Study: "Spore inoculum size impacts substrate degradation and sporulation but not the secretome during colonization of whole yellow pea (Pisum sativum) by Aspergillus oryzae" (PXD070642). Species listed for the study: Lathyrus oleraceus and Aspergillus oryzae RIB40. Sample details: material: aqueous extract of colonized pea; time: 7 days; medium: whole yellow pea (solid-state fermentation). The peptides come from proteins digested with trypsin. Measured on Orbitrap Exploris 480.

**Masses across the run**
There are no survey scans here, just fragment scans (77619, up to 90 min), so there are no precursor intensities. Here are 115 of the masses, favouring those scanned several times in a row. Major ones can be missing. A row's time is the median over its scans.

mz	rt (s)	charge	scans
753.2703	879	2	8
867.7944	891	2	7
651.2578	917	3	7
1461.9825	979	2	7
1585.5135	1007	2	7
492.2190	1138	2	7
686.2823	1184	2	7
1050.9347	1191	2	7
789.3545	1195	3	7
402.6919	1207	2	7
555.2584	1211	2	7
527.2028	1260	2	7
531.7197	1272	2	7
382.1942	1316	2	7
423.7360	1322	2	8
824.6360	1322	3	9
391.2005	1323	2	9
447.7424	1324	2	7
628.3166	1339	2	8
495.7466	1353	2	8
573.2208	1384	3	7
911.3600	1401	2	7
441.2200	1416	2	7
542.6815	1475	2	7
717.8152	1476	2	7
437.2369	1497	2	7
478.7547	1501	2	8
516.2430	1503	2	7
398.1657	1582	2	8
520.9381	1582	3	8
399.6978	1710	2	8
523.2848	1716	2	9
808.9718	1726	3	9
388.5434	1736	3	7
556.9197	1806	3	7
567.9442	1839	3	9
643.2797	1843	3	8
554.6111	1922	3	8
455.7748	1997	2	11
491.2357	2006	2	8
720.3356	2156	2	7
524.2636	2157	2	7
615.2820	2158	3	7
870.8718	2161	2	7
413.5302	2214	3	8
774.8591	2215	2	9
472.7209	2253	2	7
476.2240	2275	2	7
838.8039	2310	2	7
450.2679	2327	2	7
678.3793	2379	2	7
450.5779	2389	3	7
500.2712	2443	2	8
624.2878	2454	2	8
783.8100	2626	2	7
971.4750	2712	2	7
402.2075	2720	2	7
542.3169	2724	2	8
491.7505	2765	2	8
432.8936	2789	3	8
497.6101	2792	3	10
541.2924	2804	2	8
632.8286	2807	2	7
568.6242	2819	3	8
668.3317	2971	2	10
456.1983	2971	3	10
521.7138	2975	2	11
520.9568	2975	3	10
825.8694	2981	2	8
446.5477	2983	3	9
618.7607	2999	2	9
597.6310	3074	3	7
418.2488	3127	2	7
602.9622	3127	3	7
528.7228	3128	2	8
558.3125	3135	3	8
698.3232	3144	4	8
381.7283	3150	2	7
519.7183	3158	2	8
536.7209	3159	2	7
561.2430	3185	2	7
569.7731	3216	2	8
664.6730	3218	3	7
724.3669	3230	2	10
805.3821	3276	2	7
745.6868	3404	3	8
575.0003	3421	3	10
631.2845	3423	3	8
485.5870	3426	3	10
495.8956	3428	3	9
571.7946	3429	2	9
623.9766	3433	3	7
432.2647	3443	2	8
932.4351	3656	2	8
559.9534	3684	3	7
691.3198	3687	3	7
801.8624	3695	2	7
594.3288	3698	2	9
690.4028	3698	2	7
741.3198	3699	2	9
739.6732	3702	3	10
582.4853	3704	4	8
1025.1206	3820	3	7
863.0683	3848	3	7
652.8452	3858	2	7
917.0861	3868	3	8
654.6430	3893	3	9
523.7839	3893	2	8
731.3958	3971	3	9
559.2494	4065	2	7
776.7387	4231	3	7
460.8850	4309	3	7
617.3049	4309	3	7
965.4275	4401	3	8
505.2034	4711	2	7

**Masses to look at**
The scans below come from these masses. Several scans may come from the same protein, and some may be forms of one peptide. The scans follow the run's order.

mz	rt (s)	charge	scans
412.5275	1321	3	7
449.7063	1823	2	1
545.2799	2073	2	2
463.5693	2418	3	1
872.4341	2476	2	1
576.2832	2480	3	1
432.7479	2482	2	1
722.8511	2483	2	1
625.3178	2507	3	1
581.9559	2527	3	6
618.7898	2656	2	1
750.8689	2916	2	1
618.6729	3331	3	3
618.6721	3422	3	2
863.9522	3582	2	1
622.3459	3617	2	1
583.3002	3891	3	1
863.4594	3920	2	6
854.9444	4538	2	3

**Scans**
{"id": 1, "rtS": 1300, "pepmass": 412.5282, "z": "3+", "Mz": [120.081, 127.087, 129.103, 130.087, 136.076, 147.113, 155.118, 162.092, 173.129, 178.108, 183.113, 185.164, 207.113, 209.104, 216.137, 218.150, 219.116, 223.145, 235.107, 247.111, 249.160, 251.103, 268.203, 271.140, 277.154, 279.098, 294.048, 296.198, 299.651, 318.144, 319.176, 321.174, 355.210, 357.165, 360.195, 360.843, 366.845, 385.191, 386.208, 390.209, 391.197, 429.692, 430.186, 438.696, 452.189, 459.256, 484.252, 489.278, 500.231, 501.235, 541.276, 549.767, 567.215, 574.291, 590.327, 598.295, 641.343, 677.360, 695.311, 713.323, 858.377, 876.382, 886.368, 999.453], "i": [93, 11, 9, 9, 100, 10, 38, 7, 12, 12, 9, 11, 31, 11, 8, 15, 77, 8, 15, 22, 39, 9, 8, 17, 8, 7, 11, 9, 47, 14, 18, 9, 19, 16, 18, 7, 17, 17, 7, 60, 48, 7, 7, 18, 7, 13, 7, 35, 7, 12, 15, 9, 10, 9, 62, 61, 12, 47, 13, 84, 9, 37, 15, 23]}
Top candidate: M[Oxidation]VLYDGGEHAK [0.99]
Protein: Formate dehydrogenase (AO090701000046, Q2U9F8)
Peak labels: 129.103: y1-H2O | 130.087: y1-NH3 | 136.076: imm(Y) | 147.113: y1 | 178.108: y3++ | 183.113: b2-CH4SO | 209.104: internal-HA | 218.150: y2 | 219.116: a2 | 247.111: b2 | 249.160: internal-LY-CO | 251.103: internal-YD-CO | 271.140: y5++ | 277.154: internal-LY | 279.098: internal-YD | 296.198: b3-CH4SO | 299.651: y6++ | 355.210: y3 | 357.165: y7++ | 360.195: b3 | 391.197: prec-CH4SO+++ | 429.692: y8-H2O++ | 430.186: y8-NH3++ | 438.696: y8++ | 484.252: y4 | 541.276: y5 | 574.291: b5-CH4SO | 598.295: y6 | 695.311: b6 | 713.323: y7 | 858.377: y8-H2O | 876.382: y8
Apparently also in the isolation window: FSTVAGSR (2+), giving 235.107: b2 | 390.209: y4 | 489.278: y5 | 590.327: y6 | 677.360: y7

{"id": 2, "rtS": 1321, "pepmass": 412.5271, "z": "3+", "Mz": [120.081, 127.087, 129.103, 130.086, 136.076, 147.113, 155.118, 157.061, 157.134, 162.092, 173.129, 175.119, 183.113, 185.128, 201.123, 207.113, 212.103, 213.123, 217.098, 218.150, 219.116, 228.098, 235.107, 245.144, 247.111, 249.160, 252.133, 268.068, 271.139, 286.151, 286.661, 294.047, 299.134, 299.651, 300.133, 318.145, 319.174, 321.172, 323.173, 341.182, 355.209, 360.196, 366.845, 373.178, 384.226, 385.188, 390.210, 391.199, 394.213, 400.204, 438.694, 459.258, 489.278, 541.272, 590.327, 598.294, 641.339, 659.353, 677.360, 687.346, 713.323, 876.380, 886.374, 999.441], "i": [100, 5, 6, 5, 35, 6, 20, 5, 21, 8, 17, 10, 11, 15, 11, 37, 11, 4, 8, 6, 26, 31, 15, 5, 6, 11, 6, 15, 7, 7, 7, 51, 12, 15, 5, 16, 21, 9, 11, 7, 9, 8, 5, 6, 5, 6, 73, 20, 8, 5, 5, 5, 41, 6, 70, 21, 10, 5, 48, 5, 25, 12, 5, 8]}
The same precursor as scan 1 and at about the same time. Shared peaks include that scan's y3, y5, y5++, y6, y6++, y7, y8 and y8++.
Top candidate: M[Oxidation]VLYDGGEHAK [0.99]
Protein: Formate dehydrogenase (AO090701000046, Q2U9F8)
Peak labels: 129.103: y1-H2O | 130.086: y1-NH3 | 136.076: imm(Y) | 147.113: y1 | 183.113: b2-CH4SO | 201.123: y2-NH3 | 218.150: y2 | 219.116: a2 | 247.111: b2 | 271.139: y5++ | 299.651: y6++ | 355.209: y3 | 360.196: b3 | 391.199: prec-CH4SO+++ | 438.694: y8++ | 459.258: b4-CH4SO | 541.272: y5 | 598.294: y6 | 713.323: y7 | 876.380: y8
Apparently also in the isolation window: FSTVAGSR (2+), giving 175.119: y1 | 235.107: b2 | 319.174: y3 | 390.210: y4 | 489.278: y5 | 590.327: y6 | 677.360: y7

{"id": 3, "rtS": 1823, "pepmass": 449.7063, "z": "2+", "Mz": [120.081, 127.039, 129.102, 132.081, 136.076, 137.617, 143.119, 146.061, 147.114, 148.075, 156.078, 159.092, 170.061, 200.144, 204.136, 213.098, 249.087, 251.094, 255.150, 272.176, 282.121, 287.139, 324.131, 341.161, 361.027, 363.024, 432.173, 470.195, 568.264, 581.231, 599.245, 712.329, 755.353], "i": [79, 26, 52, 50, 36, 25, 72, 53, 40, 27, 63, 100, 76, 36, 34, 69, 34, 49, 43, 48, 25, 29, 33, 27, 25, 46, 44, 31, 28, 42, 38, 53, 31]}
Top candidate: WLEEQGH [0.99]
Protein: Formate dehydrogenase (AO090701000046, Q2U9F8)
Peak labels: 156.078: y1 | 159.092: imm(W) | 213.098: y2 | 272.176: a2 | 324.131: y3-NH3 | 341.161: y3 | 470.195: y4 | 581.231: y5-H2O | 599.245: y5 | 712.329: y6

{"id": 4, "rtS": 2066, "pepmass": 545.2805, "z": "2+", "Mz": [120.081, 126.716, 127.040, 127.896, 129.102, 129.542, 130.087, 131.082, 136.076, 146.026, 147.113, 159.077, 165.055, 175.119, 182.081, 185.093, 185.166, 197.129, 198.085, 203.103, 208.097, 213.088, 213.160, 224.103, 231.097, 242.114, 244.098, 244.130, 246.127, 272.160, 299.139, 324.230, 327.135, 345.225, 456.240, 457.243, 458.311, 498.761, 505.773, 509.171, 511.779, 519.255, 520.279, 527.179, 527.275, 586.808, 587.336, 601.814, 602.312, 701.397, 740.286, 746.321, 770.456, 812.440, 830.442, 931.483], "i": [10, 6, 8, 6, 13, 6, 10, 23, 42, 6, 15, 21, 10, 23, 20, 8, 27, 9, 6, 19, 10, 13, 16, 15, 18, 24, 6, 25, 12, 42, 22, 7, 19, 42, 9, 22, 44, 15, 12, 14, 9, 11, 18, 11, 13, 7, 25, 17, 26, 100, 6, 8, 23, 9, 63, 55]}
Top candidate: GTTENELGLR [0.99]
Protein: Formate dehydrogenase (AO090701000046, Q2U9F8)
Peak labels: 131.082: a2 | 159.077: b2 | 175.119: y1 | 242.114: b3-H2O | 345.225: y3 | 457.243: y8-H2O++ | 458.311: y4 | 701.397: y6 | 830.442: y7 | 931.483: y8

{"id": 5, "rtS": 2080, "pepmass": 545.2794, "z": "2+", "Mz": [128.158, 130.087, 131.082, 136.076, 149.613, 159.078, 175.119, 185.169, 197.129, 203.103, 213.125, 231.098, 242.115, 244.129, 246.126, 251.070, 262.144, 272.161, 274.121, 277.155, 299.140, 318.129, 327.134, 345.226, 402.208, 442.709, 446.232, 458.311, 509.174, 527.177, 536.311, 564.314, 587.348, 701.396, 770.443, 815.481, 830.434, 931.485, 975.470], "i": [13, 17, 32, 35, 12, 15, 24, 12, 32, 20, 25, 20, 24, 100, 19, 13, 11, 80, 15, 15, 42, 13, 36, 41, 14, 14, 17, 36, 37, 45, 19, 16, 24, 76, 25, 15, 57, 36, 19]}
The same precursor as scan 4 and at about the same time. Shared peaks include scan 4's b2, y1, y3, y4, y6, y7 and y8.
Top candidate: GTTENELGLR [0.99]
Protein: Formate dehydrogenase (AO090701000046, Q2U9F8)
Peak labels: 131.082: a2 | 159.078: b2 | 175.119: y1 | 242.115: b3-H2O | 345.226: y3 | 458.311: y4 | 587.348: y5 | 701.396: y6 | 830.434: y7 | 931.485: y8

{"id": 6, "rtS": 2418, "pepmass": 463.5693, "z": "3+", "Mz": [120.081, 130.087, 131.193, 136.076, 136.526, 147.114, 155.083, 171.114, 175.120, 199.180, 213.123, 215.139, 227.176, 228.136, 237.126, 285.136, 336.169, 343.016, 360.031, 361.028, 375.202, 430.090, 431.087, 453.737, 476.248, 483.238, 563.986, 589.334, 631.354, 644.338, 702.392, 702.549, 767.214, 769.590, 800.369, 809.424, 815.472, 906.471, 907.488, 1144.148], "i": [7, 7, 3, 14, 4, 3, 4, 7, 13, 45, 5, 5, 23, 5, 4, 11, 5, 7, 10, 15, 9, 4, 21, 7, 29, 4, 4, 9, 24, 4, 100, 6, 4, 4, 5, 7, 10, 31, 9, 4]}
Top candidate: TPFHPGYLTAER [0.99]
Protein: Formate dehydrogenase (AO090701000046, Q2U9F8)
Peak labels: 120.081: imm(F) | 136.076: imm(Y) | 171.114: a2 | 175.120: y1 | 375.202: y3 | 453.737: y8++ | 476.248: y4 | 483.238: b4 | 589.334: y5 | 644.338: y11++ | 800.369: b7 | 809.424: y7 | 906.471: y8

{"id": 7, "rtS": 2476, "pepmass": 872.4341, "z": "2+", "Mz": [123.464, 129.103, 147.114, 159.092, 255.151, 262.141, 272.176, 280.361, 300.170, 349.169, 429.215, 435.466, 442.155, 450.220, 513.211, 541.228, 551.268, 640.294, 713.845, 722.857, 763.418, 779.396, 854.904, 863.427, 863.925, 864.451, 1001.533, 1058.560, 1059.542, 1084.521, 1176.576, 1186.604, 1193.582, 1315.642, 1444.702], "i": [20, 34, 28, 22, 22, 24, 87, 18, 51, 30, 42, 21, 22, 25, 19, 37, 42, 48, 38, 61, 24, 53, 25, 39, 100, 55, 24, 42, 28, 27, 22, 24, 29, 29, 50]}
Compared with scan 3, this peptide measures about 845.46 Da heavier. Moved by the same mass: that scan's y1 to 1001.533 (y9 here), y2 to 1058.560 (y10 here), y3 to 1186.604 (y11 here), y4 to 1315.642 (y12 here), y5 to 1444.702 (y13 here).
Top candidate: WLEEQGHTLVTTSDK [0.99]
Protein: Formate dehydrogenase (AO090701000046, Q2U9F8)
Peak labels: 129.103: y1-H2O | 147.114: y1 | 159.092: imm(W) | 262.141: y2 | 272.176: a2 | 300.170: b2 | 349.169: y3 | 429.215: b3 | 450.220: y4 | 551.268: y5 | 713.845: y13-H2O++ | 722.857: y13++ | 763.418: y7 | 779.396: y14++ | 863.427: prec-H2O++ | 863.925: prec-NH3++ | 864.451: y8 | 1001.533: y9 | 1058.560: y10 | 1176.576: b10-NH3 | 1186.604: y11 | 1193.582: b10 | 1315.642: y12 | 1444.702: y13

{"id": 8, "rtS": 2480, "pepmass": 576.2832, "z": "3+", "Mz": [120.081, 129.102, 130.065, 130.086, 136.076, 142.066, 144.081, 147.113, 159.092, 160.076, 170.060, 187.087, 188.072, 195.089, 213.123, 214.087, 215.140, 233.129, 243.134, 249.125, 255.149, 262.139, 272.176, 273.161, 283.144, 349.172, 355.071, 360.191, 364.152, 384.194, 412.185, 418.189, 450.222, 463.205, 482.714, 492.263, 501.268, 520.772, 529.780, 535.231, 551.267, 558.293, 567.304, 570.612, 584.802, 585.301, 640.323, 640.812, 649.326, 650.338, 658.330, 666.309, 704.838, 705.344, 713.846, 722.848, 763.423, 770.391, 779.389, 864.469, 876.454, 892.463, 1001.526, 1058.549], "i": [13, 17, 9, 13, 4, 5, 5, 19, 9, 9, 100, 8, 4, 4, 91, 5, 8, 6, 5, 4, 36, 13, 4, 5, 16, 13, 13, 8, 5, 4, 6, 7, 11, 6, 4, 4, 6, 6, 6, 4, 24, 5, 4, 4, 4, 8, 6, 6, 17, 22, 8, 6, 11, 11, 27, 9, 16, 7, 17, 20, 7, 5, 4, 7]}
Top candidate: none found

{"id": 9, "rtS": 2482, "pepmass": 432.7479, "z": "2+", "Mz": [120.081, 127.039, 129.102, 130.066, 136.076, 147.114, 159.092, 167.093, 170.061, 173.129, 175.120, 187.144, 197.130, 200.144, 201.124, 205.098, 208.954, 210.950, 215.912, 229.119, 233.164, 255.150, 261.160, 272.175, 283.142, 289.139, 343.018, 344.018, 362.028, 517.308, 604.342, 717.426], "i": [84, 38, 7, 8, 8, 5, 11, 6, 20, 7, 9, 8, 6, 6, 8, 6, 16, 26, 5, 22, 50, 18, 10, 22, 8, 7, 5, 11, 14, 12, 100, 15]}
Top candidate: LFSQKNK [0.45] or FLSGALTR [0.20] or anything else [0.35]
More than one sequence is compatible with the scan.
Protein: non-specific serine/threonine protein kinase (KIW84_033281, A0A9D4XVD5, Pisum sativum), if the peptide is right
Peak labels, taking the likeliest candidate: 120.081: imm(F) | 129.102: y1-H2O | 147.114: y1 | 233.164: a2 | 261.160: b2 | 517.308: y4 | 604.342: b5

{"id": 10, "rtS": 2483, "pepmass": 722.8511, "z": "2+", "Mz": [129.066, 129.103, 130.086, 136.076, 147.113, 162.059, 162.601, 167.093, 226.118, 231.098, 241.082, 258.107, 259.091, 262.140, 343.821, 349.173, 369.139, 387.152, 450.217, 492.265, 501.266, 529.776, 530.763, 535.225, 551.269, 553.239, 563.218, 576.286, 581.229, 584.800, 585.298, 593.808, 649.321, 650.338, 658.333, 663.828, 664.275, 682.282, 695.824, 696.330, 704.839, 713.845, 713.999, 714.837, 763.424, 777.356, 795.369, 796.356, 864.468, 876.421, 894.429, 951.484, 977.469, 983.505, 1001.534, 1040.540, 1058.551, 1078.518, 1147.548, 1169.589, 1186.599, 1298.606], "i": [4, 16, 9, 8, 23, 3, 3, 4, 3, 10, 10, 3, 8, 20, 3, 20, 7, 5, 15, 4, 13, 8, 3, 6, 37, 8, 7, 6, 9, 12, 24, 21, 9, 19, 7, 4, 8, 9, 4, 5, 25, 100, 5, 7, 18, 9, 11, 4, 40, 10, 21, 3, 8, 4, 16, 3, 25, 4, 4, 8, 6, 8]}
Against scan 7, this peptide measures about 299.17 Da lighter. The peaks in common include that scan's y3, y4, y5, y7, y8, y9, y10 and y11. Shifted by that mass: scan 7's b10 to 894.429 (b8 here).
Top candidate: EEQGHTLVTTSDK [0.99]
Protein: Formate dehydrogenase (AO090701000046, Q2U9F8)
Peak labels: 129.103: y1-H2O | 130.086: y1-NH3 | 147.113: y1 | 231.098: a2 | 241.082: b2-H2O | 258.107: internal-EQ | 259.091: b2 | 262.140: y2 | 349.173: y3 | 369.139: b3-H2O | 387.152: b3 | 450.217: y4 | 492.265: y9-H2O++ | 501.266: y9++ | 529.776: y10++ | 551.269: y5 | 553.239: a5 | 563.218: b5-H2O | 581.229: b5 | 584.800: y11-H2O++ | 585.298: y11-NH3++ | 593.808: y11++ | 649.321: y12-H2O++ | 650.338: y6 | 658.333: y12++ | 664.275: b6-H2O | 682.282: b6 | 713.845: prec-H2O++ | 763.424: y7 | 777.356: b7-H2O | 795.369: b7 | 864.468: y8 | 876.421: b8-H2O | 894.429: b8 | 977.469: b9-H2O | 983.505: y9-H2O | 1001.534: y9 | 1040.540: y10-H2O | 1058.551: y10 | 1078.518: b10-H2O | 1169.589: y11-NH3 | 1186.599: y11 | 1298.606: b12

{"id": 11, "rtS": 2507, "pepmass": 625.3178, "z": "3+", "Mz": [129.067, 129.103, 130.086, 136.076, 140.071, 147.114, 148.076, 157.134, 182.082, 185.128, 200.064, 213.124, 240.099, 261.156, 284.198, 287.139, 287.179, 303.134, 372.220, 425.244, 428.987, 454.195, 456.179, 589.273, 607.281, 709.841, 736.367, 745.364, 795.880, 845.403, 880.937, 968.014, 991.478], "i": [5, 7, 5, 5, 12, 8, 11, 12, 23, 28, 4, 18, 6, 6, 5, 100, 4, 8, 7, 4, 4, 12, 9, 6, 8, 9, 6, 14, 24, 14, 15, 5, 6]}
Top candidate: IAVTAGVGSDHVDLNAANK with a sodium ion in place of a proton (+21.982 Da) (unlocalised) [0.40] or anything else [0.60]
Protein: Formate dehydrogenase (AO090701000046, Q2U9F8), if the peptide is right
Peak labels: 129.103: y1-H2O | 130.086: y1-NH3 | 147.114: y1 | 157.134: a2 | 185.128: b2 | 261.156: y2 | 284.198: b3 | 709.841: y14++ | 736.367: b15++ | 745.364: y15++ | 795.880: y16++ | 845.403: y17++ | 880.937: y18++

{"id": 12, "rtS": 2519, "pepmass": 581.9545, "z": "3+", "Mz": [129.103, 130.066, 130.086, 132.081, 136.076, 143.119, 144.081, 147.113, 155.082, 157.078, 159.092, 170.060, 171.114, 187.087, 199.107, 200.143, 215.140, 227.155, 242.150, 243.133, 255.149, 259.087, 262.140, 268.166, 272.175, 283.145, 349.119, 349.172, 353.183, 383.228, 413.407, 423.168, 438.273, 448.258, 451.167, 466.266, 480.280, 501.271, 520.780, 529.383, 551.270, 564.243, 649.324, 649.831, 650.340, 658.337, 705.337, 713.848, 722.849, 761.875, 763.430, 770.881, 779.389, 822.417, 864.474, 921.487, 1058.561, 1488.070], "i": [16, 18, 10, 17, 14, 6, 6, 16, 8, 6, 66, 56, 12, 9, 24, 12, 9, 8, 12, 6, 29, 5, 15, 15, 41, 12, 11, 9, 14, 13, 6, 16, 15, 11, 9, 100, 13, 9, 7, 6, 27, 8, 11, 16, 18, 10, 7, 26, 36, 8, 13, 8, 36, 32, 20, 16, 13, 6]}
The same neutral mass as scan 7, at another charge. The peaks in common include that scan's y1, y2, y3, y5, y7, y10, y13++ and y14++.
Top candidate: WLEEQGHTLVTTSDK [0.99]
Protein: Formate dehydrogenase (AO090701000046, Q2U9F8)
Peak labels: 129.103: y1-H2O | 130.086: y1-NH3 | 147.113: y1 | 159.092: imm(W) | 262.140: y2 | 272.175: a2 | 349.172: y3 | 501.271: y9++ | 520.780: y10-H2O++ | 551.270: y5 | 649.324: y12-H2O++ | 649.831: y12-NH3++ | 650.340: y6 | 658.337: y12++ | 713.848: y13-H2O++ | 722.849: y13++ | 763.430: y7 | 770.881: y14-NH3++ | 779.389: y14++ | 864.474: y8 | 1058.561: y10

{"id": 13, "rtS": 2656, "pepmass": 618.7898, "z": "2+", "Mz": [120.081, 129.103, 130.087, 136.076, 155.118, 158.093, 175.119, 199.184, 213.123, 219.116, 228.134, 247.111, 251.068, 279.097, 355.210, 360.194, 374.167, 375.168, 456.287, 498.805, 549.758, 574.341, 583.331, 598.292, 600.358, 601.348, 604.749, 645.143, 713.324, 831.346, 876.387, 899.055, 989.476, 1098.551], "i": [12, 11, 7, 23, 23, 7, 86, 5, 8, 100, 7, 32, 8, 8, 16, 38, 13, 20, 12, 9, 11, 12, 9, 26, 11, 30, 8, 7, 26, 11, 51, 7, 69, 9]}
Top candidate: M[Oxidation]VLYDGGEHAK selected as M+1 [0.99]
Protein: Formate dehydrogenase (AO090701000046, Q2U9F8)
Peak labels: 129.103: y1-H2O | 130.087: y1-NH3 | 136.076: imm(Y) | 219.116: a2 | 247.111: b2 | 279.097: internal-YD | 355.210: y3 | 360.194: b3 | 598.292: y6 | 713.324: y7 | 876.387: y8 | 989.476: y9

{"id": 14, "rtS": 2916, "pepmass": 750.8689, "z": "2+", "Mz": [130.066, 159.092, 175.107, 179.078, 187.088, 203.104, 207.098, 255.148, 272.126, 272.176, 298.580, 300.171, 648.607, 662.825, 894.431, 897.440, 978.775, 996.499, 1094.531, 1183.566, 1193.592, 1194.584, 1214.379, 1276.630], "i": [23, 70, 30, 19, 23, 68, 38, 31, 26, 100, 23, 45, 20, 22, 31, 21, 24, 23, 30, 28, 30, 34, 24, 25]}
Top candidate: WLEEQGHTLVTTS [0.90]
Protein: Formate dehydrogenase (AO090701000046, Q2U9F8)
Peak labels: 159.092: imm(W) | 175.107: internal-TT-CO | 203.104: internal-TT | 207.098: y2 | 272.176: a2 | 300.171: b2 | 1094.531: b9 | 1183.566: y11-H2O | 1193.592: b10 | 1276.630: b11-H2O

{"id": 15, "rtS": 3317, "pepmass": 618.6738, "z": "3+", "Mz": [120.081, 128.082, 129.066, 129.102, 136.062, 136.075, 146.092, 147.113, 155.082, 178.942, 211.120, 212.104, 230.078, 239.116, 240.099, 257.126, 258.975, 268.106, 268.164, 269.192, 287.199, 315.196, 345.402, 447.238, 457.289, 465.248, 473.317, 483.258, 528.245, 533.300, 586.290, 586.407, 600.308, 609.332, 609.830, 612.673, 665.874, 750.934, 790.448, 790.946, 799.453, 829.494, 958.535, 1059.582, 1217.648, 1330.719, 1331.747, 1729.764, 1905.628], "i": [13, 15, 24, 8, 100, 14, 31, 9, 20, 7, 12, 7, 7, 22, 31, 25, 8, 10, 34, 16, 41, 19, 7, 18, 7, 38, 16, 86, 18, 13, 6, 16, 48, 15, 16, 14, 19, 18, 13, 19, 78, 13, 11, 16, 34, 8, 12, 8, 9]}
Top candidate: QQPGLLGTTENELGLRK [0.99]
Protein: Formate dehydrogenase (AO090701000046, Q2U9F8)
Peak labels: 129.102: y1-H2O | 147.113: y1 | 239.116: b2-H2O | 240.099: b2-NH3 | 257.126: b2 | 268.164: internal-PGL | 473.317: y4 | 533.300: y15+++ | 586.407: y5 | 609.332: y11++ | 609.830: y11++ isotope | 612.673: prec-H2O+++ | 665.874: y12++ | 750.934: y14++ | 790.448: y15-H2O++ | 790.946: y15-NH3++ | 799.453: y15++ | 829.494: y7 | 958.535: y8 | 1059.582: y9 | 1217.648: y11

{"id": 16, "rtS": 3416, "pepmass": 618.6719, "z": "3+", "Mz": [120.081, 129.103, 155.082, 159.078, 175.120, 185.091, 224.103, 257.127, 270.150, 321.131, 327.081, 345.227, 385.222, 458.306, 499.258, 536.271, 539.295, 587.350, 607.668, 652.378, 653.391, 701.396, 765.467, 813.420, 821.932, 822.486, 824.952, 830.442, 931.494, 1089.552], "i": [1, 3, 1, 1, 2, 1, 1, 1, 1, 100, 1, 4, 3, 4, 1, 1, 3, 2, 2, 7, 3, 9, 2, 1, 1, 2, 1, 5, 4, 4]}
Compared with scan 4, the neutral mass is about 764.45 Da heavier. Shared peaks include scan 4's y1, y3, y4, y6, y7 and y8.
Top candidate: KQQPGLLGTTENELGLR [0.99]
Protein: Formate dehydrogenase (AO090701000046, Q2U9F8)
Peak labels: 120.081: b2-H2O++ | 175.120: y1 | 270.150: b5++ | 345.227: y3 | 385.222: b3 | 458.306: y4 | 536.271: y10-H2O++ | 539.295: b5 | 587.350: y5 | 652.378: b6 | 701.396: y6 | 765.467: b7 | 813.420: y7-NH3 | 822.486: b8 | 830.442: y7 | 931.494: y8 | 1089.552: y10

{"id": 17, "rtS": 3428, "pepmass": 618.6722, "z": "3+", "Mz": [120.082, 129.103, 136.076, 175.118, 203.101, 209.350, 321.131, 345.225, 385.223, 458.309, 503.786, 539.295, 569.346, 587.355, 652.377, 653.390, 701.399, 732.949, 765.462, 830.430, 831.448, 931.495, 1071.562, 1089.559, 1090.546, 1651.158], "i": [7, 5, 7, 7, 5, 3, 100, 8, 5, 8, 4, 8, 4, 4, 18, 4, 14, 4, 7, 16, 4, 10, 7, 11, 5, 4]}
The same precursor as scan 16 and at about the same time. Shared peaks include scan 16's y1, y3, y4, y5, y6, y7, y8 and y10.
Top candidate: KQQPGLLGTTENELGLR [0.99]
Protein: Formate dehydrogenase (AO090701000046, Q2U9F8)
Peak labels: 175.118: y1 | 345.225: y3 | 385.223: b3 | 458.309: y4 | 503.786: b10-H2O++ | 539.295: b5 | 569.346: y5-H2O | 587.355: y5 | 652.377: b6 | 701.399: y6 | 765.462: b7 | 830.430: y7 | 831.448: b16-H2O++ | 931.495: y8 | 1071.562: y10-H2O | 1089.559: y10

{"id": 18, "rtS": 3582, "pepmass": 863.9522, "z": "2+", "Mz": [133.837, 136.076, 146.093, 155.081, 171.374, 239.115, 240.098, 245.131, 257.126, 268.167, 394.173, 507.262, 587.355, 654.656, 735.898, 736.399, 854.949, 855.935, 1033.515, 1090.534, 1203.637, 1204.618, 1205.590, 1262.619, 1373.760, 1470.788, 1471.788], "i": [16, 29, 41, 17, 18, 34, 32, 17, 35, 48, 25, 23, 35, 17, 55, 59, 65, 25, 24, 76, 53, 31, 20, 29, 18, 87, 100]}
Relative to scan 15, the neutral mass is about 127.11 Da lighter. Shared peaks include scan 15's b2. Shifted by that mass, divided by the ion's charge: that scan's y11 to 1090.534 (y10 here), y15++ to 735.898 (y14++ here).
Top candidate: QQPGLLGTTEN[Deamidated]ELGLR [0.90]
Protein: Formate dehydrogenase (AO090701000046, Q2U9F8)
Peak labels: 155.081: internal-PG | 239.115: b2-H2O | 240.098: b2-NH3 | 257.126: b2 | 268.167: internal-PGL | 394.173: b4-NH3 | 507.262: b5-NH3 | 587.355: y5 | 735.898: y14++ | 736.399: y14++ isotope | 854.949: prec-H2O++ | 1033.515: y9 | 1090.534: y10 | 1203.637: y11 | 1470.788: y14 | 1471.788: y14 isotope

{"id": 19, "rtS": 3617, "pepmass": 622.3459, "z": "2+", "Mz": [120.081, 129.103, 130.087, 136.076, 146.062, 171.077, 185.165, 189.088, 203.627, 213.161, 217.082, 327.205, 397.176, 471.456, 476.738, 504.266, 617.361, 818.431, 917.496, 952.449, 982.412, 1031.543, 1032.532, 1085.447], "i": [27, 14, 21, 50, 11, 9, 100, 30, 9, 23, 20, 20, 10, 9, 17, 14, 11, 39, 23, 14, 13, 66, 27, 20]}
Top candidate: VINVNSILEDK [0.99]
Protein: Glycine cleavage system H protein (AO090001000337, Q2UNJ7)
Peak labels: 129.103: y1-H2O | 130.087: y1-NH3 | 185.165: a2 | 213.161: b2 | 327.205: b3 | 504.266: y4 | 617.361: y5 | 818.431: y7 | 917.496: y8 | 1031.543: y9

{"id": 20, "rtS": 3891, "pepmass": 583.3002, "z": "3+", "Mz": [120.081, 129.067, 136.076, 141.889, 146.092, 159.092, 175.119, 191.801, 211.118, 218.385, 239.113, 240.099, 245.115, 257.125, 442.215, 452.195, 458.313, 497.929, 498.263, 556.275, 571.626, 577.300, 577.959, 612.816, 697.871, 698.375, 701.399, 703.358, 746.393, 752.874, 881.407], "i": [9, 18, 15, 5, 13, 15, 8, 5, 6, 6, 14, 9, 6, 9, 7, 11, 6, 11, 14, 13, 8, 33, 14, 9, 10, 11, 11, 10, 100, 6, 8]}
Top candidate: QQPGLLGTTENELGLR with a sodium ion in place of a proton (+21.982 Da) (unlocalised) [0.40] or anything else [0.60]
Protein: Formate dehydrogenase (AO090701000046, Q2U9F8), if the peptide is right
Peak labels: 175.119: y1 | 239.113: b2-H2O | 240.099: b2-NH3 | 257.125: b2 | 458.313: y4 | 556.275: y10++ | 577.300: prec-H2O+++ | 612.816: y11++ | 697.871: y13++ | 698.375: y13++ isotope | 701.399: y6 | 746.393: y14++

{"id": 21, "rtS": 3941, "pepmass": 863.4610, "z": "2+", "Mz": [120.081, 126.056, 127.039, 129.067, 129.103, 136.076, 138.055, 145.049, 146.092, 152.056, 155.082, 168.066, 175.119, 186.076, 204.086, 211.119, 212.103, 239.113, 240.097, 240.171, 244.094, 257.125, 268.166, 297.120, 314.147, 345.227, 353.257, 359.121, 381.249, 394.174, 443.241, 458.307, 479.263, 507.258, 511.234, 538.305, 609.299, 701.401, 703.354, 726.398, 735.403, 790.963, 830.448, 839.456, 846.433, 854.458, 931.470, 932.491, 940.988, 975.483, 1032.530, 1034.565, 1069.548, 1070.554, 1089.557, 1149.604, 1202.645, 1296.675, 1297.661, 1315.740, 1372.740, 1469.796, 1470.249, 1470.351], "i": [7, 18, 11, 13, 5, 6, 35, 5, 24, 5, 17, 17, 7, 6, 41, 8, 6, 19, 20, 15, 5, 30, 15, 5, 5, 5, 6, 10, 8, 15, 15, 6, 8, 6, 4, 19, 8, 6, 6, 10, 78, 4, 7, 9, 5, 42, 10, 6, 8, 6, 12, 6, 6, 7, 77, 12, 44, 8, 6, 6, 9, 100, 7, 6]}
Relative to scan 18, this peptide measures about 0.98 Da lighter. Recurring here: that scan's b2. Shifted by that mass, divided by the ion's charge: scan 18's y9 to 1032.530, y10 to 1089.557, y11 to 1202.645, y14 to 1469.796, y14++ to 735.403.
Top candidate: QQPGLLGTTENELGLR [0.99]
Protein: Formate dehydrogenase (AO090701000046, Q2U9F8)
Peak labels: 155.082: internal-PG | 175.119: y1 | 239.113: b2-H2O | 240.097: b2-NH3 | 244.094: internal-EN | 257.125: b2 | 268.166: internal-PGL | 345.227: y3 | 381.249: internal-PGLL | 394.174: b4-NH3 | 458.307: y4 | 507.258: b5-NH3 | 701.401: y6 | 726.398: y14-H2O++ | 735.403: y14++ | 830.448: y7 | 854.458: prec-H2O++ | 931.470: y8 | 1032.530: y9 | 1089.557: y10 | 1202.645: y11 | 1315.740: y12 | 1372.740: y13 | 1469.796: y14

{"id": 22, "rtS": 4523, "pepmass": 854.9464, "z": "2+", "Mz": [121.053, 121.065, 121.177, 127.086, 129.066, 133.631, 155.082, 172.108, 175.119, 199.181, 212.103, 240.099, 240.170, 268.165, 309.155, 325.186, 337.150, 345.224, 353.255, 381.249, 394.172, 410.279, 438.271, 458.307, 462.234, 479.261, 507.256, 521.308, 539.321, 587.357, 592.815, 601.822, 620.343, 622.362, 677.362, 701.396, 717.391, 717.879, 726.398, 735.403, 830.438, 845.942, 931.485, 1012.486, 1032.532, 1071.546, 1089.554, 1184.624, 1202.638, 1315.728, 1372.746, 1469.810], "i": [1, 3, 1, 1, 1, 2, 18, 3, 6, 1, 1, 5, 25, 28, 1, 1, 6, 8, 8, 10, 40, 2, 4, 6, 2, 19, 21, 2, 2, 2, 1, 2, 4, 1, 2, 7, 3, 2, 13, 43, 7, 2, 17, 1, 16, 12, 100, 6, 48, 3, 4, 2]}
Against scan 21, the neutral mass is about 17.03 Da lighter. Recurring here: scan 21's y8, y9, y10, y11, y12, y13, y14 and y14++. Moved by the same mass: scan 21's b2 to 240.099.
Top candidate: [Gln->pyro-Glu]-QQPGLLGTTENELGLR [0.99]
Protein: Formate dehydrogenase (AO090701000046, Q2U9F8)
Peak labels: 127.086: internal-PG-CO | 155.082: internal-PG | 175.119: y1 | 212.103: a2 | 240.099: b2 | 268.165: internal-PGL | 309.155: a3 | 337.150: b3 | 345.224: y3 | 381.249: internal-PGLL | 394.172: b4 | 438.271: internal-PGLLG | 458.307: y4 | 479.261: a5 | 507.256: b5 | 539.321: internal-PGLLGT | 587.357: y5 | 592.815: y11-H2O++ | 601.822: y11++ | 620.343: b6 | 677.362: b7 | 701.396: y6 | 726.398: y14-H2O++ | 735.403: y14++ | 830.438: y7 | 845.942: prec-H2O++ | 931.485: y8 | 1032.532: y9 | 1071.546: y10-H2O | 1089.554: y10 | 1184.624: y11-H2O | 1202.638: y11 | 1315.728: y12 | 1372.746: y13 | 1469.810: y14

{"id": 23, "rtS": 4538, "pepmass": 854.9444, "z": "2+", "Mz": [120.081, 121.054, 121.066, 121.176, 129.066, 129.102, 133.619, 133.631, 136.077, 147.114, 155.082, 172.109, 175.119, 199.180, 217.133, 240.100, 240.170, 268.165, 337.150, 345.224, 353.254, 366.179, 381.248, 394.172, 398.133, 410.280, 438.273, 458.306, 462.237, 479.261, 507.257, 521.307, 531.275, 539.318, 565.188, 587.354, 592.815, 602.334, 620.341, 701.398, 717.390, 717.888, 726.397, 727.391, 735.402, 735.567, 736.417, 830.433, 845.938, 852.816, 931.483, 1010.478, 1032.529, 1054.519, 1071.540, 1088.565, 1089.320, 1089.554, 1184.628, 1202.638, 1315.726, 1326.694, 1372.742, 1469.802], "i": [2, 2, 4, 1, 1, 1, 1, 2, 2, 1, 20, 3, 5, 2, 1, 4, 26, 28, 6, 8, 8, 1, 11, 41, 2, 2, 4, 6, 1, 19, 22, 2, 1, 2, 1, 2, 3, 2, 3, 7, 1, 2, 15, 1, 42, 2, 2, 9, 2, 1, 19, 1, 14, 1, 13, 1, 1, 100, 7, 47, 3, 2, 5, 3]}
The same precursor as scan 22 and at about the same time. The peaks in common include that scan's y8, y9, y10, y11, y12, y13, y14 and y14++.
Top candidate: [Gln->pyro-Glu]-QQPGLLGTTENELGLR [0.99]
Protein: Formate dehydrogenase (AO090701000046, Q2U9F8)
Peak labels: 155.082: internal-PG | 175.119: y1 | 240.100: b2 | 268.165: internal-PGL | 337.150: b3 | 345.224: y3 | 366.179: a4 | 381.248: internal-PGLL | 394.172: b4 | 438.273: internal-PGLLG | 458.306: y4 | 479.261: a5 | 507.257: b5 | 539.318: internal-PGLLGT | 587.354: y5 | 592.815: y11-H2O++ | 602.334: b6-H2O | 620.341: b6 | 701.398: y6 | 726.397: y14-H2O++ | 735.402: y14++ | 830.433: y7 | 845.938: prec-H2O++ | 931.483: y8 | 1032.529: y9 | 1071.540: y10-H2O | 1089.554: y10 | 1184.628: y11-H2O | 1202.638: y11 | 1315.726: y12 | 1372.742: y13 | 1469.802: y14

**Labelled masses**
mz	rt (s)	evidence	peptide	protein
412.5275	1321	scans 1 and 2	M[Oxidation]VLYDGGEHAK	Formate dehydrogenase (Q2U9F8)
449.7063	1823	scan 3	WLEEQGH	Formate dehydrogenase (Q2U9F8)
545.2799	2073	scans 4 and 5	GTTENELGLR	Formate dehydrogenase (Q2U9F8)
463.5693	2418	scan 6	TPFHPGYLTAER	Formate dehydrogenase (Q2U9F8)
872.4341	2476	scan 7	WLEEQGHTLVTTSDK	Formate dehydrogenase (Q2U9F8)
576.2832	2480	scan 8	not assigned	-
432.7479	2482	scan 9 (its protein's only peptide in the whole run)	LFSQKNK (only a guess)	non-specific serine/threonine protein kinase (A0A9D4XVD5), if the peptide is right (rests on one peptide)
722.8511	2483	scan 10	EEQGHTLVTTSDK	Formate dehydrogenase (Q2U9F8)
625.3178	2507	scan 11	IAVTAGVGSDHVDLNAANK, carrying a sodium ion in place of a proton (+21.982 Da) at an undetermined site (only a guess)	Formate dehydrogenase (Q2U9F8), if the peptide is right
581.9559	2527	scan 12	WLEEQGHTLVTTSDK	Formate dehydrogenase (Q2U9F8)
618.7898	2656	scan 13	M[Oxidation]VLYDGGEHAK selected as M+1	Formate dehydrogenase (Q2U9F8)
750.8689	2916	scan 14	WLEEQGHTLVTTS	Formate dehydrogenase (Q2U9F8)
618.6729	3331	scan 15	QQPGLLGTTENELGLRK	Formate dehydrogenase (Q2U9F8)
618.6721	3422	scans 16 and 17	KQQPGLLGTTENELGLR	Formate dehydrogenase (Q2U9F8)
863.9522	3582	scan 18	QQPGLLGTTEN[Deamidated]ELGLR	Formate dehydrogenase (Q2U9F8)
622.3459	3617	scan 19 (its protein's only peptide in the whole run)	VINVNSILEDK	Glycine cleavage system H protein (Q2UNJ7) (rests on one peptide)
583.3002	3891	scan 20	QQPGLLGTTENELGLR + a sodium ion in place of a proton (+21.982 Da) (site open) (only a guess)	Formate dehydrogenase (Q2U9F8), if the peptide is right
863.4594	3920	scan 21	QQPGLLGTTENELGLR	Formate dehydrogenase (Q2U9F8)
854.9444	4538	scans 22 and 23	[Gln->pyro-Glu]-QQPGLLGTTENELGLR	Formate dehydrogenase (Q2U9F8)

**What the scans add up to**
- Scans 1, 2, 3, 4, 5, 6, 7, 10, 12, 13, 14, 15, 16, 17, 18, 21, 22 and 23: 10 peptides of Formate dehydrogenase (AO090701000046, Q2U9F8). These scans cover residues 1-43 and 63-74 of its 360 residues. Scans 11 and 20 may belong here too.